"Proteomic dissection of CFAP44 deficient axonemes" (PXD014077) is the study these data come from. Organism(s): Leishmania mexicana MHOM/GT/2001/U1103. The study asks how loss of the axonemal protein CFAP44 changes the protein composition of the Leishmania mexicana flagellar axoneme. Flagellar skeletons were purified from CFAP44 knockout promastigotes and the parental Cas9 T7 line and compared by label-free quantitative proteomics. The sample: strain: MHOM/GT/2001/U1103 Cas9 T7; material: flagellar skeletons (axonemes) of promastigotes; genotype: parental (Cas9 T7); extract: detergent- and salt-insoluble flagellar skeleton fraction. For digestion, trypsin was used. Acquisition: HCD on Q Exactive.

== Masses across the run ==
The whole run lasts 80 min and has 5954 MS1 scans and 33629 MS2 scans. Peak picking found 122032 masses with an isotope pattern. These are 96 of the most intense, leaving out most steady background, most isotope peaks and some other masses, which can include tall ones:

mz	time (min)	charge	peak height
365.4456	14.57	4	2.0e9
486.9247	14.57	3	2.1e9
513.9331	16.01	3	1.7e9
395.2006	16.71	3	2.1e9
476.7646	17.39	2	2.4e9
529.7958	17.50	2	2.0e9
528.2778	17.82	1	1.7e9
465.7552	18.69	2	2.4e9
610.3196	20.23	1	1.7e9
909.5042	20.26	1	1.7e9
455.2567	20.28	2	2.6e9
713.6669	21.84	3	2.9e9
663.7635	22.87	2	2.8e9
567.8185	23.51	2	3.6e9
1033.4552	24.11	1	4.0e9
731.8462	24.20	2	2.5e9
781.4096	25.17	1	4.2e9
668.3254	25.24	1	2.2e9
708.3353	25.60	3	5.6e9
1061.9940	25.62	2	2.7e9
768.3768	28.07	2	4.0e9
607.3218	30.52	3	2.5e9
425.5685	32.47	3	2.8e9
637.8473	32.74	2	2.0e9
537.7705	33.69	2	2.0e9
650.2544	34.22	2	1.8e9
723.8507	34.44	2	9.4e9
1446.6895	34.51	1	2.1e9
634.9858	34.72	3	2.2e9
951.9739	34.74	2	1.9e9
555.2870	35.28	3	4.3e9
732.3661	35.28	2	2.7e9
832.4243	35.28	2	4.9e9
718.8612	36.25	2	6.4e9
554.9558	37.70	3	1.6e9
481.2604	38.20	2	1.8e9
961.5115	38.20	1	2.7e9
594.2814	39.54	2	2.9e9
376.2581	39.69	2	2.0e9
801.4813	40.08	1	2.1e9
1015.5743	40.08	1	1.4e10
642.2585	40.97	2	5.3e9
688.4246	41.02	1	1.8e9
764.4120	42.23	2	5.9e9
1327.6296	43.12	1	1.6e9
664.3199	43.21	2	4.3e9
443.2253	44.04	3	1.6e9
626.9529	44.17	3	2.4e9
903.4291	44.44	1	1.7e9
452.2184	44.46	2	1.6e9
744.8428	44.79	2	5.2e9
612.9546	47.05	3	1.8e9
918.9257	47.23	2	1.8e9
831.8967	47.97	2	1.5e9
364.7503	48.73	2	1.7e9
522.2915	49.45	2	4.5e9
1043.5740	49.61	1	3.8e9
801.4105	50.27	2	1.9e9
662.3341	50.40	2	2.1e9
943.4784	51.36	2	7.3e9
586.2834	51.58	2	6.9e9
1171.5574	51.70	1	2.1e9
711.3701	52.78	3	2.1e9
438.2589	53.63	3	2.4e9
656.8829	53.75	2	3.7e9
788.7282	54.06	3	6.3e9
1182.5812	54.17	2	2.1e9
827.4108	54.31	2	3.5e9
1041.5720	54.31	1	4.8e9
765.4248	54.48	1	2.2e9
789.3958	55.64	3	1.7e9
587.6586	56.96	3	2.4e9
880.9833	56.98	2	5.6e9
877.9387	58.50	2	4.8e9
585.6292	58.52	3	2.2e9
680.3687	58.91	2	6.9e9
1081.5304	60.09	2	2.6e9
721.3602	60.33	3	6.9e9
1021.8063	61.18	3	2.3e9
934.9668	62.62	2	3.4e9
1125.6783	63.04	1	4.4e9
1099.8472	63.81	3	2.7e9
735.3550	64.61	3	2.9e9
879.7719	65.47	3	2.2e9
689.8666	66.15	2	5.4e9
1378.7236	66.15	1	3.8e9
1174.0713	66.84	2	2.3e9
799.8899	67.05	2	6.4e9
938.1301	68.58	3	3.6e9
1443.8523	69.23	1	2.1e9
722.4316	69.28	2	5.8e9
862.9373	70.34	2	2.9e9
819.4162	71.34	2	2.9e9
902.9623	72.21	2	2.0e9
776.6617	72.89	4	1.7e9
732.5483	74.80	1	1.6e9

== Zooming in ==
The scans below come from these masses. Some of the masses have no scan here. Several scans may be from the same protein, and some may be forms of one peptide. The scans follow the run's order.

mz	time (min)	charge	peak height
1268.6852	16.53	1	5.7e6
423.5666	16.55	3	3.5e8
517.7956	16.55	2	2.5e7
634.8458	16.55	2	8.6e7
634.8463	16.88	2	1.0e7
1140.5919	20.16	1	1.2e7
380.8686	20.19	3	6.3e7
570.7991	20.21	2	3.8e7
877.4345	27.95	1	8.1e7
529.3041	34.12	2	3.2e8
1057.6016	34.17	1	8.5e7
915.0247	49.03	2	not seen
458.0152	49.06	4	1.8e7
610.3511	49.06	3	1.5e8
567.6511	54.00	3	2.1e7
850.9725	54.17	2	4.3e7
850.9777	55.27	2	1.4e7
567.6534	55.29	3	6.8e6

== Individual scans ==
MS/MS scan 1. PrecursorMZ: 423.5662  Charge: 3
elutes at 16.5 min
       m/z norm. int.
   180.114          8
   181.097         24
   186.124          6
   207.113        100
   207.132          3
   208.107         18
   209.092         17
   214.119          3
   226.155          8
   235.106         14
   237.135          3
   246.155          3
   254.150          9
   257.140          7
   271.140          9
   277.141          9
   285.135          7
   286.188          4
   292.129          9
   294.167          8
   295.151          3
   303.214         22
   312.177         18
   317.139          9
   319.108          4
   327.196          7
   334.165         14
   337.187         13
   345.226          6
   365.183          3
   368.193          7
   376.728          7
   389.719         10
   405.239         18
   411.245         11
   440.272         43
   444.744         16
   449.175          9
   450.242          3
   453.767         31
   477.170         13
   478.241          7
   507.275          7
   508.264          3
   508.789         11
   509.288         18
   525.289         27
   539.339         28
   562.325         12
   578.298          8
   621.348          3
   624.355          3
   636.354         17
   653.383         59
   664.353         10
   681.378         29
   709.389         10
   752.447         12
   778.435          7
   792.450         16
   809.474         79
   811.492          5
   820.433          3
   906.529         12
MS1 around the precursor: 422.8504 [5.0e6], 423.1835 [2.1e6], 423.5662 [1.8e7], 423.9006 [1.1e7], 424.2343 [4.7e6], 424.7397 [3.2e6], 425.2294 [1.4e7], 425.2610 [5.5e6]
Annotated peaks:
303.214,y2
440.272,y3
539.339,y4
653.383,y5
327.196,y5++
752.447,y6
376.728,y6++
809.474,y7
405.239,y7++
906.529,y8
453.767,y8++
235.106,b2
286.188,y2-NH3
636.354,y5-NH3
792.450,y7-NH3
509.288,y9-NH3++
207.113,a2
186.124,internal-VN-CO
214.119,internal-VN
237.135,internal-VH
254.150,internal-PGV
271.140,internal-GVN
292.129,internal-YQ
294.167,internal-HR
368.193,internal-PGVN
450.242,internal-VNVH
507.275,internal-NVHR
Top candidate: AYQPGVNVHRK
Assignment confidence: 0.99
Source protein: 3-oxo-5-alpha-steroid 4-dehydrogenase (LMXM_25_1770, E9AXQ9)

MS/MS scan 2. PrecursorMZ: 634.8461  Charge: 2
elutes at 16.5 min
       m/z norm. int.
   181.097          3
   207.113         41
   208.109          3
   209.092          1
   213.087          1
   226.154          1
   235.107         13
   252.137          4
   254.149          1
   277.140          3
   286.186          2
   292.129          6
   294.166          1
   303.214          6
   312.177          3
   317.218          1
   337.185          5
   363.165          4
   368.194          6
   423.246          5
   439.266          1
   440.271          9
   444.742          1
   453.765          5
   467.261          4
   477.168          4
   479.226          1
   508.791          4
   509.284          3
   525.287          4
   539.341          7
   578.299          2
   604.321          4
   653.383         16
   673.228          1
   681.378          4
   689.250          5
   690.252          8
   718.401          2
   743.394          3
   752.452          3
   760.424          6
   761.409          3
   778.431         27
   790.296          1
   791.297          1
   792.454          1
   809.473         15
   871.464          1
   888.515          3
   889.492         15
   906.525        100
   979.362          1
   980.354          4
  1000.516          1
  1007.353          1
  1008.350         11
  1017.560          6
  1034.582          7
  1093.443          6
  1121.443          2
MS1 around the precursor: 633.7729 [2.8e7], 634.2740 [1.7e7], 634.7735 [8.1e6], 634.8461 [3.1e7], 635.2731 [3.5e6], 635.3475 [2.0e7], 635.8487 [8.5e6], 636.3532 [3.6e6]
Same neutral mass as scan 1, in a different charge state and at about the same time. The peaks in common include that scan's y2, y3, y4, y5, y6, y7, y8 and y8++.
Annotated peaks:
303.214,y2
440.271,y3
539.341,y4
653.383,y5
752.452,y6
809.473,y7
906.525,y8
453.765,y8++
1034.582,y9
235.107,b2
363.165,b3
286.186,y2-NH3
423.246,y3-NH3
792.454,y7-NH3
889.492,y8-NH3
1017.560,y9-NH3
509.284,y9-NH3++
207.113,a2
254.149,internal-PGV
292.129,internal-YQ
294.166,internal-HR
368.194,internal-PGVN
467.261,internal-PGVNV
604.321,internal-PGVNVH
Top candidate: AYQPGVNVHRK
Assignment confidence: 0.99
Source protein: 3-oxo-5-alpha-steroid 4-dehydrogenase (LMXM_25_1770, E9AXQ9)

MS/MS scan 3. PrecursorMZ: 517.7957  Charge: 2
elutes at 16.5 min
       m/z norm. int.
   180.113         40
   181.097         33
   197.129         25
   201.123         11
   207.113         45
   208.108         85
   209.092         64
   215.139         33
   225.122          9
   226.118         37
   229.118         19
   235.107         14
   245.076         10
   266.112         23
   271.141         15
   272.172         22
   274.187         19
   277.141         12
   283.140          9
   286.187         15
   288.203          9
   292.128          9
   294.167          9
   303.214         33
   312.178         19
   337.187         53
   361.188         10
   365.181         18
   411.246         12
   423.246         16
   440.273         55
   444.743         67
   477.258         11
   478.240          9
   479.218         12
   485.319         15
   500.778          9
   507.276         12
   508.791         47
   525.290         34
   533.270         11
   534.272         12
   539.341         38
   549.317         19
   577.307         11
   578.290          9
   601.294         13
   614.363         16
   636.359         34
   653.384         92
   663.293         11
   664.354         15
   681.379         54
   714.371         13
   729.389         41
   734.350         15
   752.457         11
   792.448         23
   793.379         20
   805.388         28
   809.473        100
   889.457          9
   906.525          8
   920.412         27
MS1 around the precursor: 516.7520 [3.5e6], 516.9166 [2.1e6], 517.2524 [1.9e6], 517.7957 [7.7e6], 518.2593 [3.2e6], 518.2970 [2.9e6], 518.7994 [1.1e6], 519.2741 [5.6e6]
Compared with scan 1, this peptide measures about 234.10 Da lighter. The two peak together, so the shorter may have broken off the longer in the ion source. The peaks in common include scan 1's y2, y3, y4, y5, y6, y7 and y8.
Annotated peaks:
303.214,y2
440.273,y3
539.341,y4
653.384,y5
752.457,y6
809.473,y7
906.525,y8
226.118,b2
283.140,b3
444.743,b8++
286.187,y2-NH3
423.246,y3-NH3
636.359,y5-NH3
792.448,y7-NH3
208.108,b2-H2O
209.092,b2-NH3
266.112,b3-NH3
365.181,b4-NH3
478.240,b5-H2O
577.307,b6-H2O
578.290,b6-NH3
714.371,b7-H2O
508.791,precursor-H2O++
271.141,internal-GVN
294.167,internal-HR
507.276,internal-NVHR
Top candidate: QPGVNVHRK
Assignment confidence: 0.99
Source protein: 3-oxo-5-alpha-steroid 4-dehydrogenase (LMXM_25_1770, E9AXQ9)

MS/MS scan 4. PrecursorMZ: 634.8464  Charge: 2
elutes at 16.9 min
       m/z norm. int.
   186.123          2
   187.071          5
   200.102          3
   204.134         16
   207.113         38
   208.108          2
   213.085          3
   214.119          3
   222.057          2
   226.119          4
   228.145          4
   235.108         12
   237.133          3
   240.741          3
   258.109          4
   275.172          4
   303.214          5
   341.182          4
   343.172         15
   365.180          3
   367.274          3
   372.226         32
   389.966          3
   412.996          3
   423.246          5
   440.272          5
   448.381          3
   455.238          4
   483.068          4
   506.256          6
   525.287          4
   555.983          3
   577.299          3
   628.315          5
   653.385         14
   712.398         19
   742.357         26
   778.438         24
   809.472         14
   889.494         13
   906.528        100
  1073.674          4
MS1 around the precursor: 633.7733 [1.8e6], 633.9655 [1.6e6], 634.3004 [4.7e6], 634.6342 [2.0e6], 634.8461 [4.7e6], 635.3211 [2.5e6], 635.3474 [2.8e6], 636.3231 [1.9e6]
The same precursor as scan 2 and at about the same time. Shared peaks include that scan's b2, y2, y3, y5, y7 and y8.
Annotated peaks:
303.214,y2
440.272,y3
653.385,y5
809.472,y7
906.528,y8
235.108,b2
423.246,y3-NH3
889.494,y8-NH3
207.113,a2
226.119,internal-QP
237.133,internal-VH
Top candidate: AYQPGVNVHRK
Assignment confidence: 0.99
Source protein: 3-oxo-5-alpha-steroid 4-dehydrogenase (LMXM_25_1770, E9AXQ9)
Likely interfering peptide: AAAGESAPATAPAGK, 2+, precursor 635.32. Ions: y2 204.134, b3 214.119, y3 275.172, y4 372.226, y8 712.398

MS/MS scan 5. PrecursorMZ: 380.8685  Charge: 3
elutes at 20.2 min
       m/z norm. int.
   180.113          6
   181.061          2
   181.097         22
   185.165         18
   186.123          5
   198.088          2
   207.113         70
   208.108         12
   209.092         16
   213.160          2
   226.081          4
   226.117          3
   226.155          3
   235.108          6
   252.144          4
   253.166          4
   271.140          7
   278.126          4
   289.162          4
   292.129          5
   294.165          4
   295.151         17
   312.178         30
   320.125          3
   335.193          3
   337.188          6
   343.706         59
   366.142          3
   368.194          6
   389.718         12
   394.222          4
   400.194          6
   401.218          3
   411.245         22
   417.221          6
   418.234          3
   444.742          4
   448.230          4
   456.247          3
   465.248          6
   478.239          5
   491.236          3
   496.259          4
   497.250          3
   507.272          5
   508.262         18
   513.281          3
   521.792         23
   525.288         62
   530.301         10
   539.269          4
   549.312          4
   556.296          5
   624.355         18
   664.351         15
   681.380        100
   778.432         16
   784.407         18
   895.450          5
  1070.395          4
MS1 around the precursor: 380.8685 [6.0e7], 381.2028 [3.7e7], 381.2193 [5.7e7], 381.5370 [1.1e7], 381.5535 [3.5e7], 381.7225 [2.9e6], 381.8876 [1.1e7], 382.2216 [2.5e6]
Compared with scan 1, this peptide measures about 128.09 Da lighter. Shared peaks include that scan's b2. Shifted by that mass: scan 1's y3 to 312.178 (y2 here), y4 to 411.245 (y3 here), y5 to 525.288 (y4 here), y6 to 624.355 (y5 here), y7 to 681.380 (y6 here).
Annotated peaks:
312.178,y2
411.245,y3
525.288,y4
624.355,y5
681.380,y6
778.432,y7
389.718,y7++
235.108,b2
294.165,y2-H2O
295.151,y2-NH3
394.222,y3-NH3
508.262,y4-NH3
664.351,y6-NH3
207.113,a2
226.117,internal-QP
271.140,internal-GVN
292.129,internal-YQ
368.194,internal-PGVN
Top candidate: AYQPGVNVHR
Assignment confidence: 0.99
Source protein: 3-oxo-5-alpha-steroid 4-dehydrogenase (LMXM_25_1770, E9AXQ9)

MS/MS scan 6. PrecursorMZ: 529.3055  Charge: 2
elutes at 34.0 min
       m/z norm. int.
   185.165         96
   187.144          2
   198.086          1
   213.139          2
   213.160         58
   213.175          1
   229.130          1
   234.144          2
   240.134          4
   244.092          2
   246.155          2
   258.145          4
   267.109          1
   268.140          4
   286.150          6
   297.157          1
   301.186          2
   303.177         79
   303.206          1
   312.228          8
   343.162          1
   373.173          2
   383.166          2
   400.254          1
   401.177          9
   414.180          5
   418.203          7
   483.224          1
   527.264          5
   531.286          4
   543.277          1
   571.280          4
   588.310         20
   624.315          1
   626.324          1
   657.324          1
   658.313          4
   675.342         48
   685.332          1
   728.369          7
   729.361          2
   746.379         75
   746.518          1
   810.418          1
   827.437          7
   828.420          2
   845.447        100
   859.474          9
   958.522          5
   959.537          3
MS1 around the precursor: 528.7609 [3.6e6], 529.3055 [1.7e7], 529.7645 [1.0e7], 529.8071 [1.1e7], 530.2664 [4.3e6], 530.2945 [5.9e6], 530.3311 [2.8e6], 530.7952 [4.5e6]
Annotated peaks:
246.155,y2
303.177,y3
418.203,y4
531.286,y5
588.310,y6
675.342,y7
746.379,y8
845.447,y9
958.522,y10
213.160,b2
312.228,b3
229.130,y2-NH3
286.150,y3-NH3
401.177,y4-NH3
571.280,y6-NH3
658.313,y7-NH3
728.369,y8-H2O
827.437,y9-H2O
828.420,y9-NH3
185.165,a2
240.134,internal-VAS-H2O
244.092,internal-DGA
258.145,internal-VAS
343.162,internal-GLDG
373.173,internal-SGLD
Top candidate: VIVASGLDGAR
Assignment confidence: 0.99
Source protein: 3-oxo-5-alpha-steroid 4-dehydrogenase (LMXM_25_1770, E9AXQ9)

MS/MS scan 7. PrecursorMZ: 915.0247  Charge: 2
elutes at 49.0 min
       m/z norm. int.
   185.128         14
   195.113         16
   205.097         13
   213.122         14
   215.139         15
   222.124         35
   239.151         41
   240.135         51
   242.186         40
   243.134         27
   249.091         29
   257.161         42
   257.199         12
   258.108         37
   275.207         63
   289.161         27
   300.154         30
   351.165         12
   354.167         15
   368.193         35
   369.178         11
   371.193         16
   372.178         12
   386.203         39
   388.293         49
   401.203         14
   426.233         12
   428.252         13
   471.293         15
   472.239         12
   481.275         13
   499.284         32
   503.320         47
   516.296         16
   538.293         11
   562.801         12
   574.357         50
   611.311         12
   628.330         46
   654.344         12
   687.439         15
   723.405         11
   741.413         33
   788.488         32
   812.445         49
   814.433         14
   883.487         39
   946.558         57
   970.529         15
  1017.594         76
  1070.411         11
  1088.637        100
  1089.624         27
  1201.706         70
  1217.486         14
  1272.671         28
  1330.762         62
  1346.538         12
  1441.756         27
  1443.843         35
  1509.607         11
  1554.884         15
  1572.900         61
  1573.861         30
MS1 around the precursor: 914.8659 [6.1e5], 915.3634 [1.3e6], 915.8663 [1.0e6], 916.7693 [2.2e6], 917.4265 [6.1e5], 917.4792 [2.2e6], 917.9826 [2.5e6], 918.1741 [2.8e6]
Annotated peaks:
275.207,y2
388.293,y3
503.320,y4
574.357,y5
687.439,y6
788.488,y7
946.558,y9
1017.594,y10
1088.637,y11
1201.706,y12
1330.762,y13
1443.843,y14
1572.900,y15
257.161,b2
386.203,b3
499.284,b4
628.330,b5
741.413,b6
812.445,b7
883.487,b8
970.529,b9
1441.756,b14
257.199,y2-H2O
1554.884,y15-H2O
239.151,b2-H2O
240.135,b2-NH3
368.193,b3-H2O
369.178,b3-NH3
481.275,b4-H2O
611.311,b5-NH3
723.405,b6-H2O
562.801,b11-H2O++
471.293,a4
185.128,internal-LA
215.139,internal-TL
242.186,internal-LK
243.134,internal-EL
258.108,internal-QE
300.154,internal-LAD
354.167,internal-ELE-H2O
371.193,internal-QEL
372.178,internal-ELE
401.203,internal-TLAD
428.252,internal-ADLK
Top candidate: KQELELAASATLADLKK
Assignment confidence: 0.99
Source protein: 3-oxo-5-alpha-steroid 4-dehydrogenase (LMXM_25_1770, E9AXQ9)

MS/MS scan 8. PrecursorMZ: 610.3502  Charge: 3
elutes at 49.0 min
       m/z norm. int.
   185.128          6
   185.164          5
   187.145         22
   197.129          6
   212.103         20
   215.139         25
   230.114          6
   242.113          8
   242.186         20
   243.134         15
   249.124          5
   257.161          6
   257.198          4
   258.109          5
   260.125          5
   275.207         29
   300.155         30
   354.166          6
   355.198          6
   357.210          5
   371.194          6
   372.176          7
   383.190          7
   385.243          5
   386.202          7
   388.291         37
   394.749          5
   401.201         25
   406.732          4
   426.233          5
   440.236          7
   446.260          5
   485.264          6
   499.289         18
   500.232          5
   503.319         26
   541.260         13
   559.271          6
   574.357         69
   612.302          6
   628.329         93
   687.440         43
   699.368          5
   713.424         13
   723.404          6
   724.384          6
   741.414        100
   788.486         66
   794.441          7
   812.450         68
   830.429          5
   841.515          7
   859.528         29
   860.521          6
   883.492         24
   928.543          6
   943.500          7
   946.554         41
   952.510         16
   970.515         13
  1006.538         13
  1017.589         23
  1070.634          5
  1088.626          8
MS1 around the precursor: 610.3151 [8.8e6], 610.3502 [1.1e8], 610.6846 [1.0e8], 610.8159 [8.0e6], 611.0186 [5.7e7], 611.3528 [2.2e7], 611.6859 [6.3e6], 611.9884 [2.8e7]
Same neutral mass as scan 7, at another charge and at about the same time. Shared peaks include that scan's y3, y4, y5, y6, y7, y9, y10 and y11.
Annotated peaks:
275.207,y2
388.291,y3
503.319,y4
574.357,y5
687.440,y6
788.486,y7
394.749,y7++
859.528,y8
946.554,y9
1017.589,y10
1088.626,y11
257.161,b2
386.202,b3
499.289,b4
628.329,b5
741.414,b6
812.450,b7
406.732,b7++
883.492,b8
970.515,b9
257.198,y2-H2O
841.515,y8-H2O
928.543,y9-H2O
1070.634,y11-H2O
713.424,y14-H2O++
723.404,b6-H2O
724.384,b6-NH3
794.441,b7-H2O
952.510,b9-H2O
185.128,internal-LA
187.145,internal-TL-CO
197.129,internal-TL-H2O
212.103,internal-AAS-H2O
215.139,internal-TL
230.114,internal-AAS
242.113,internal-SAT-H2O
242.186,internal-LK
243.134,internal-EL
258.109,internal-QE
260.125,internal-SAT
300.155,internal-LAD
354.166,internal-ELE-H2O
357.210,internal-DLK
371.194,internal-QEL
372.176,internal-ELE
401.201,internal-TLAD
500.232,internal-QELE
Top candidate: KQELELAASATLADLKK
Assignment confidence: 0.99
Source protein: 3-oxo-5-alpha-steroid 4-dehydrogenase (LMXM_25_1770, E9AXQ9)

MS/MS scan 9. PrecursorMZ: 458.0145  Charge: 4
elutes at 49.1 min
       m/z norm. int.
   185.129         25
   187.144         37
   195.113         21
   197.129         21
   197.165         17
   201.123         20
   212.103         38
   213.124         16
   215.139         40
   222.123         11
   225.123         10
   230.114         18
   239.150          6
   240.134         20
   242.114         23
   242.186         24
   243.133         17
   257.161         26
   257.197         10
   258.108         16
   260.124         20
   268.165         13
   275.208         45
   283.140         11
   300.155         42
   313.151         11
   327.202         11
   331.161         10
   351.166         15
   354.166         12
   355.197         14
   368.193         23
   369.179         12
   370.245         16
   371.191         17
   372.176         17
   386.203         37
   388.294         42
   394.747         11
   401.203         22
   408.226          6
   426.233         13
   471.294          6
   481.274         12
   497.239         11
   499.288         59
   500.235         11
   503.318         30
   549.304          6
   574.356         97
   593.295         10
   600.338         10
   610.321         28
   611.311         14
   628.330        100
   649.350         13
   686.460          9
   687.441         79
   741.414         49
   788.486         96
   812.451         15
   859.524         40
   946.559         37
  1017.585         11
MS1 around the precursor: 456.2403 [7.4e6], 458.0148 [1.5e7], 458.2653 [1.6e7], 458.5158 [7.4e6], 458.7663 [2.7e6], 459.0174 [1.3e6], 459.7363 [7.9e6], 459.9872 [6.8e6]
The same neutral mass as scan 8, in a different charge state and at about the same time. The peaks in common include scan 8's y4, y5, y6, y7, y7++, y8, y9 and y10.
Annotated peaks:
275.208,y2
388.294,y3
503.318,y4
574.356,y5
687.441,y6
788.486,y7
394.747,y7++
859.524,y8
946.559,y9
1017.585,y10
257.161,b2
386.203,b3
499.288,b4
628.330,b5
741.414,b6
812.451,b7
257.197,y2-H2O
239.150,b2-H2O
240.134,b2-NH3
368.193,b3-H2O
369.179,b3-NH3
481.274,b4-H2O
610.321,b5-H2O
471.294,a4
600.338,a5
185.129,internal-LA
187.144,internal-TL-CO
197.129,internal-TL-H2O
212.103,internal-AAS-H2O
215.139,internal-TL
225.123,internal-EL-H2O
230.114,internal-AAS
242.114,internal-SAT-H2O
242.186,internal-LK
243.133,internal-EL
258.108,internal-QE
260.124,internal-SAT
300.155,internal-LAD
331.161,internal-ASAT
354.166,internal-ELE-H2O
371.191,internal-QEL
372.176,internal-ELE
401.203,internal-TLAD
500.235,internal-QELE
Top candidate: KQELELAASATLADLKK
Assignment confidence: 0.99
Source protein: 3-oxo-5-alpha-steroid 4-dehydrogenase (LMXM_25_1770, E9AXQ9)

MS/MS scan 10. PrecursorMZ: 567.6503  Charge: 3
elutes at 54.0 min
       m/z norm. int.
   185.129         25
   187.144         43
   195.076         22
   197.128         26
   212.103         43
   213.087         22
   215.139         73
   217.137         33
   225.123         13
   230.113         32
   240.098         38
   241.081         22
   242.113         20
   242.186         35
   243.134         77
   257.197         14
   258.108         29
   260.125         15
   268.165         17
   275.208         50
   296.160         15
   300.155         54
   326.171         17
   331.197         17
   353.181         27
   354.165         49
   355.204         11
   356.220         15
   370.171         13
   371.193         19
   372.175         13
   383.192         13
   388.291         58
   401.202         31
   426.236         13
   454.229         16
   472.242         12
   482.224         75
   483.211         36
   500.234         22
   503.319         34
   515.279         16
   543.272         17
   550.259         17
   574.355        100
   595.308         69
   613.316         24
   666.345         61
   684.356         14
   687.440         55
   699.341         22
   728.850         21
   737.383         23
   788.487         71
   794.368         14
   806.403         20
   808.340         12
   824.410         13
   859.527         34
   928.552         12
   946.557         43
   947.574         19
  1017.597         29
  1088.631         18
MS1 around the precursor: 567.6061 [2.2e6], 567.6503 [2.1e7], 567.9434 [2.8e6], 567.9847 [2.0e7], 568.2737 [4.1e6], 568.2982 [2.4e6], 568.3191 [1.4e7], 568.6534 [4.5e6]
Against scan 8, the neutral mass is about 128.10 Da lighter. Shared peaks include that scan's y4, y5, y6, y7, y8, y9, y10 and y11. Moved by the same mass: that scan's b3 to 258.108 (b2 here), b4 to 371.193 (b3 here), b5 to 500.234 (b4 here), b6 to 613.316 (b5 here), b7 to 684.356 (b6 here).
Annotated peaks:
275.208,y2
388.291,y3
503.319,y4
574.355,y5
687.440,y6
788.487,y7
859.527,y8
946.557,y9
1017.597,y10
1088.631,y11
258.108,b2
371.193,b3
500.234,b4
613.316,b5
684.356,b6
257.197,y2-H2O
928.552,y9-H2O
240.098,b2-H2O
241.081,b2-NH3
353.181,b3-H2O
354.165,b3-NH3
482.224,b4-H2O
483.211,b4-NH3
595.308,b5-H2O
666.345,b6-H2O
737.383,b7-H2O
824.410,b8-H2O
230.113,a2
472.242,a4
185.129,internal-LA
187.144,internal-TL-CO
197.128,internal-TL-H2O
215.139,internal-TL
225.123,internal-EL-H2O
242.113,internal-SAT-H2O
242.186,internal-LK
243.134,internal-EL
260.125,internal-SAT
300.155,internal-LAD
356.220,internal-LEL
372.175,internal-ELE
401.202,internal-TLAD
Top candidate: QELELAASATLADLKK
Assignment confidence: 0.99
Source protein: 3-oxo-5-alpha-steroid 4-dehydrogenase (LMXM_25_1770, E9AXQ9)

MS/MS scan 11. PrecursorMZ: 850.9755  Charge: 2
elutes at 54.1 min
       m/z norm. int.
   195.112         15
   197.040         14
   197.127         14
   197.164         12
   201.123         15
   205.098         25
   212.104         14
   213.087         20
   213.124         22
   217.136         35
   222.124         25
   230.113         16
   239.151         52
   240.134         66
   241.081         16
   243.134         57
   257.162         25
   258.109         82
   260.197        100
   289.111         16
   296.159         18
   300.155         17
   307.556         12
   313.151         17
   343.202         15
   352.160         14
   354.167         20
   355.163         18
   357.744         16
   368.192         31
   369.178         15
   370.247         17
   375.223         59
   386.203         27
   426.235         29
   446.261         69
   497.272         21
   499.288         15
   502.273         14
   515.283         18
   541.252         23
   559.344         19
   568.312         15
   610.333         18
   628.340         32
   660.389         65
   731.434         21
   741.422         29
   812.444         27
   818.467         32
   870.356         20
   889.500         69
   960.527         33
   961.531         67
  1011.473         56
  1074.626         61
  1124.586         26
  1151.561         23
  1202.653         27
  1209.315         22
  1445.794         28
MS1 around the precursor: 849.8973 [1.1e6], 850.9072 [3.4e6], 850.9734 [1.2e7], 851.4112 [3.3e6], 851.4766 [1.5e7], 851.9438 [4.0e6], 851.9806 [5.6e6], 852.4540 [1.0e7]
Against scan 8, the neutral mass is about 128.09 Da lighter. Recurring here: scan 8's b2, b3, b4, b5, b6 and b7. Shifted by that mass: scan 8's y3 to 260.197 (y2 here), y4 to 375.223 (y3 here), y5 to 446.261 (y4 here), y6 to 559.344 (y5 here), y7 to 660.389 (y6 here).
Annotated peaks:
260.197,y2
375.223,y3
446.261,y4
559.344,y5
660.389,y6
731.434,y7
818.467,y8
889.500,y9
960.527,y10
1202.653,y12
257.162,b2
386.203,b3
499.288,b4
628.340,b5
741.422,b6
812.444,b7
239.151,b2-H2O
240.134,b2-NH3
368.192,b3-H2O
369.178,b3-NH3
1124.586,b11-H2O
212.104,internal-AAS-H2O
230.113,internal-AAS
243.134,internal-EL
258.109,internal-QE
300.155,internal-LAD
Top candidate: KQELELAASATLADLK
Assignment confidence: 0.99
Source protein: 3-oxo-5-alpha-steroid 4-dehydrogenase (LMXM_25_1770, E9AXQ9)

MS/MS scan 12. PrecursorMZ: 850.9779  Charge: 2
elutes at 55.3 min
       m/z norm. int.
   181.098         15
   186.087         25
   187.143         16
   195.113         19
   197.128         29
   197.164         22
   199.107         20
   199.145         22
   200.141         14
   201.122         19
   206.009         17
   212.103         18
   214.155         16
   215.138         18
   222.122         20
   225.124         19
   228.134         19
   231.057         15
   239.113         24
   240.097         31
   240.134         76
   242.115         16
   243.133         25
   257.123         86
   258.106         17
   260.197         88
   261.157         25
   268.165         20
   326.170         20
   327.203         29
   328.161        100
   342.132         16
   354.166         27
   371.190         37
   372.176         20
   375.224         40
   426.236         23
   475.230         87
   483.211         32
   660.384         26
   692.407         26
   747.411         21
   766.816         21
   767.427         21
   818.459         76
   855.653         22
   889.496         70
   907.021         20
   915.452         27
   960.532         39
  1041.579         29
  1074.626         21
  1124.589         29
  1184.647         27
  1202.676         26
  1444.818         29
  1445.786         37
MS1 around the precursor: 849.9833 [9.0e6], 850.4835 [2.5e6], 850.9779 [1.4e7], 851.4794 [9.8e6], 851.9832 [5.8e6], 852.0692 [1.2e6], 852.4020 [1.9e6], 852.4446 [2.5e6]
The same precursor as scan 11. The peaks in common include scan 11's y2, y3, y6, y8, y9, y10 and y12.
Annotated peaks:
260.197,y2
375.224,y3
660.384,y6
818.459,y8
889.496,y9
960.532,y10
1202.676,y12
1184.647,y12-H2O
240.134,b2-NH3
1124.589,b11-H2O
354.166,internal-ELE-H2O
371.190,internal-QEL
372.176,internal-ELE
Top candidate: KQELELAASATLADLK
Assignment confidence: 0.99
Source protein: 3-oxo-5-alpha-steroid 4-dehydrogenase (LMXM_25_1770, E9AXQ9)

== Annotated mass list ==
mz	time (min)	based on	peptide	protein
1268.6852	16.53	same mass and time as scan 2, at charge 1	AYQPGVNVHRK	3-oxo-5-alpha-steroid 4-dehydrogenase (E9AXQ9)
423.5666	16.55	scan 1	AYQPGVNVHRK	3-oxo-5-alpha-steroid 4-dehydrogenase (E9AXQ9)
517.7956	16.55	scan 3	QPGVNVHRK	3-oxo-5-alpha-steroid 4-dehydrogenase (E9AXQ9)
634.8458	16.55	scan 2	AYQPGVNVHRK	3-oxo-5-alpha-steroid 4-dehydrogenase (E9AXQ9)
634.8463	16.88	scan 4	AYQPGVNVHRK	3-oxo-5-alpha-steroid 4-dehydrogenase (E9AXQ9)
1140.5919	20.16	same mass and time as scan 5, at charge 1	AYQPGVNVHR	3-oxo-5-alpha-steroid 4-dehydrogenase (E9AXQ9)
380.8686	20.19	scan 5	AYQPGVNVHR	3-oxo-5-alpha-steroid 4-dehydrogenase (E9AXQ9)
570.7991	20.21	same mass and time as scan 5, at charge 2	AYQPGVNVHR	3-oxo-5-alpha-steroid 4-dehydrogenase (E9AXQ9)
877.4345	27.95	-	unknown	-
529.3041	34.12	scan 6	VIVASGLDGAR	3-oxo-5-alpha-steroid 4-dehydrogenase (E9AXQ9)
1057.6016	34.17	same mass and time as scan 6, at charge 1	VIVASGLDGAR	3-oxo-5-alpha-steroid 4-dehydrogenase (E9AXQ9)
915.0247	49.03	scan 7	KQELELAASATLADLKK	3-oxo-5-alpha-steroid 4-dehydrogenase (E9AXQ9)
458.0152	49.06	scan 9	KQELELAASATLADLKK	3-oxo-5-alpha-steroid 4-dehydrogenase (E9AXQ9)
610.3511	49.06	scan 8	KQELELAASATLADLKK	3-oxo-5-alpha-steroid 4-dehydrogenase (E9AXQ9)
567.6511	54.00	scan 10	QELELAASATLADLKK	3-oxo-5-alpha-steroid 4-dehydrogenase (E9AXQ9)
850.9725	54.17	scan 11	KQELELAASATLADLK	3-oxo-5-alpha-steroid 4-dehydrogenase (E9AXQ9)
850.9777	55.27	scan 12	KQELELAASATLADLK	3-oxo-5-alpha-steroid 4-dehydrogenase (E9AXQ9)
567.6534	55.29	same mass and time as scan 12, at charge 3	KQELELAASATLADLK	3-oxo-5-alpha-steroid 4-dehydrogenase (E9AXQ9)

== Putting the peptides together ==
- Scans 1, 2, 3, 4, 5, 6, 7, 8, 9, 10, 11 and 12: 7 peptides of 3-oxo-5-alpha-steroid 4-dehydrogenase (LMXM_25_1770, E9AXQ9). These scans cover residues 3-41 of its 306 residues.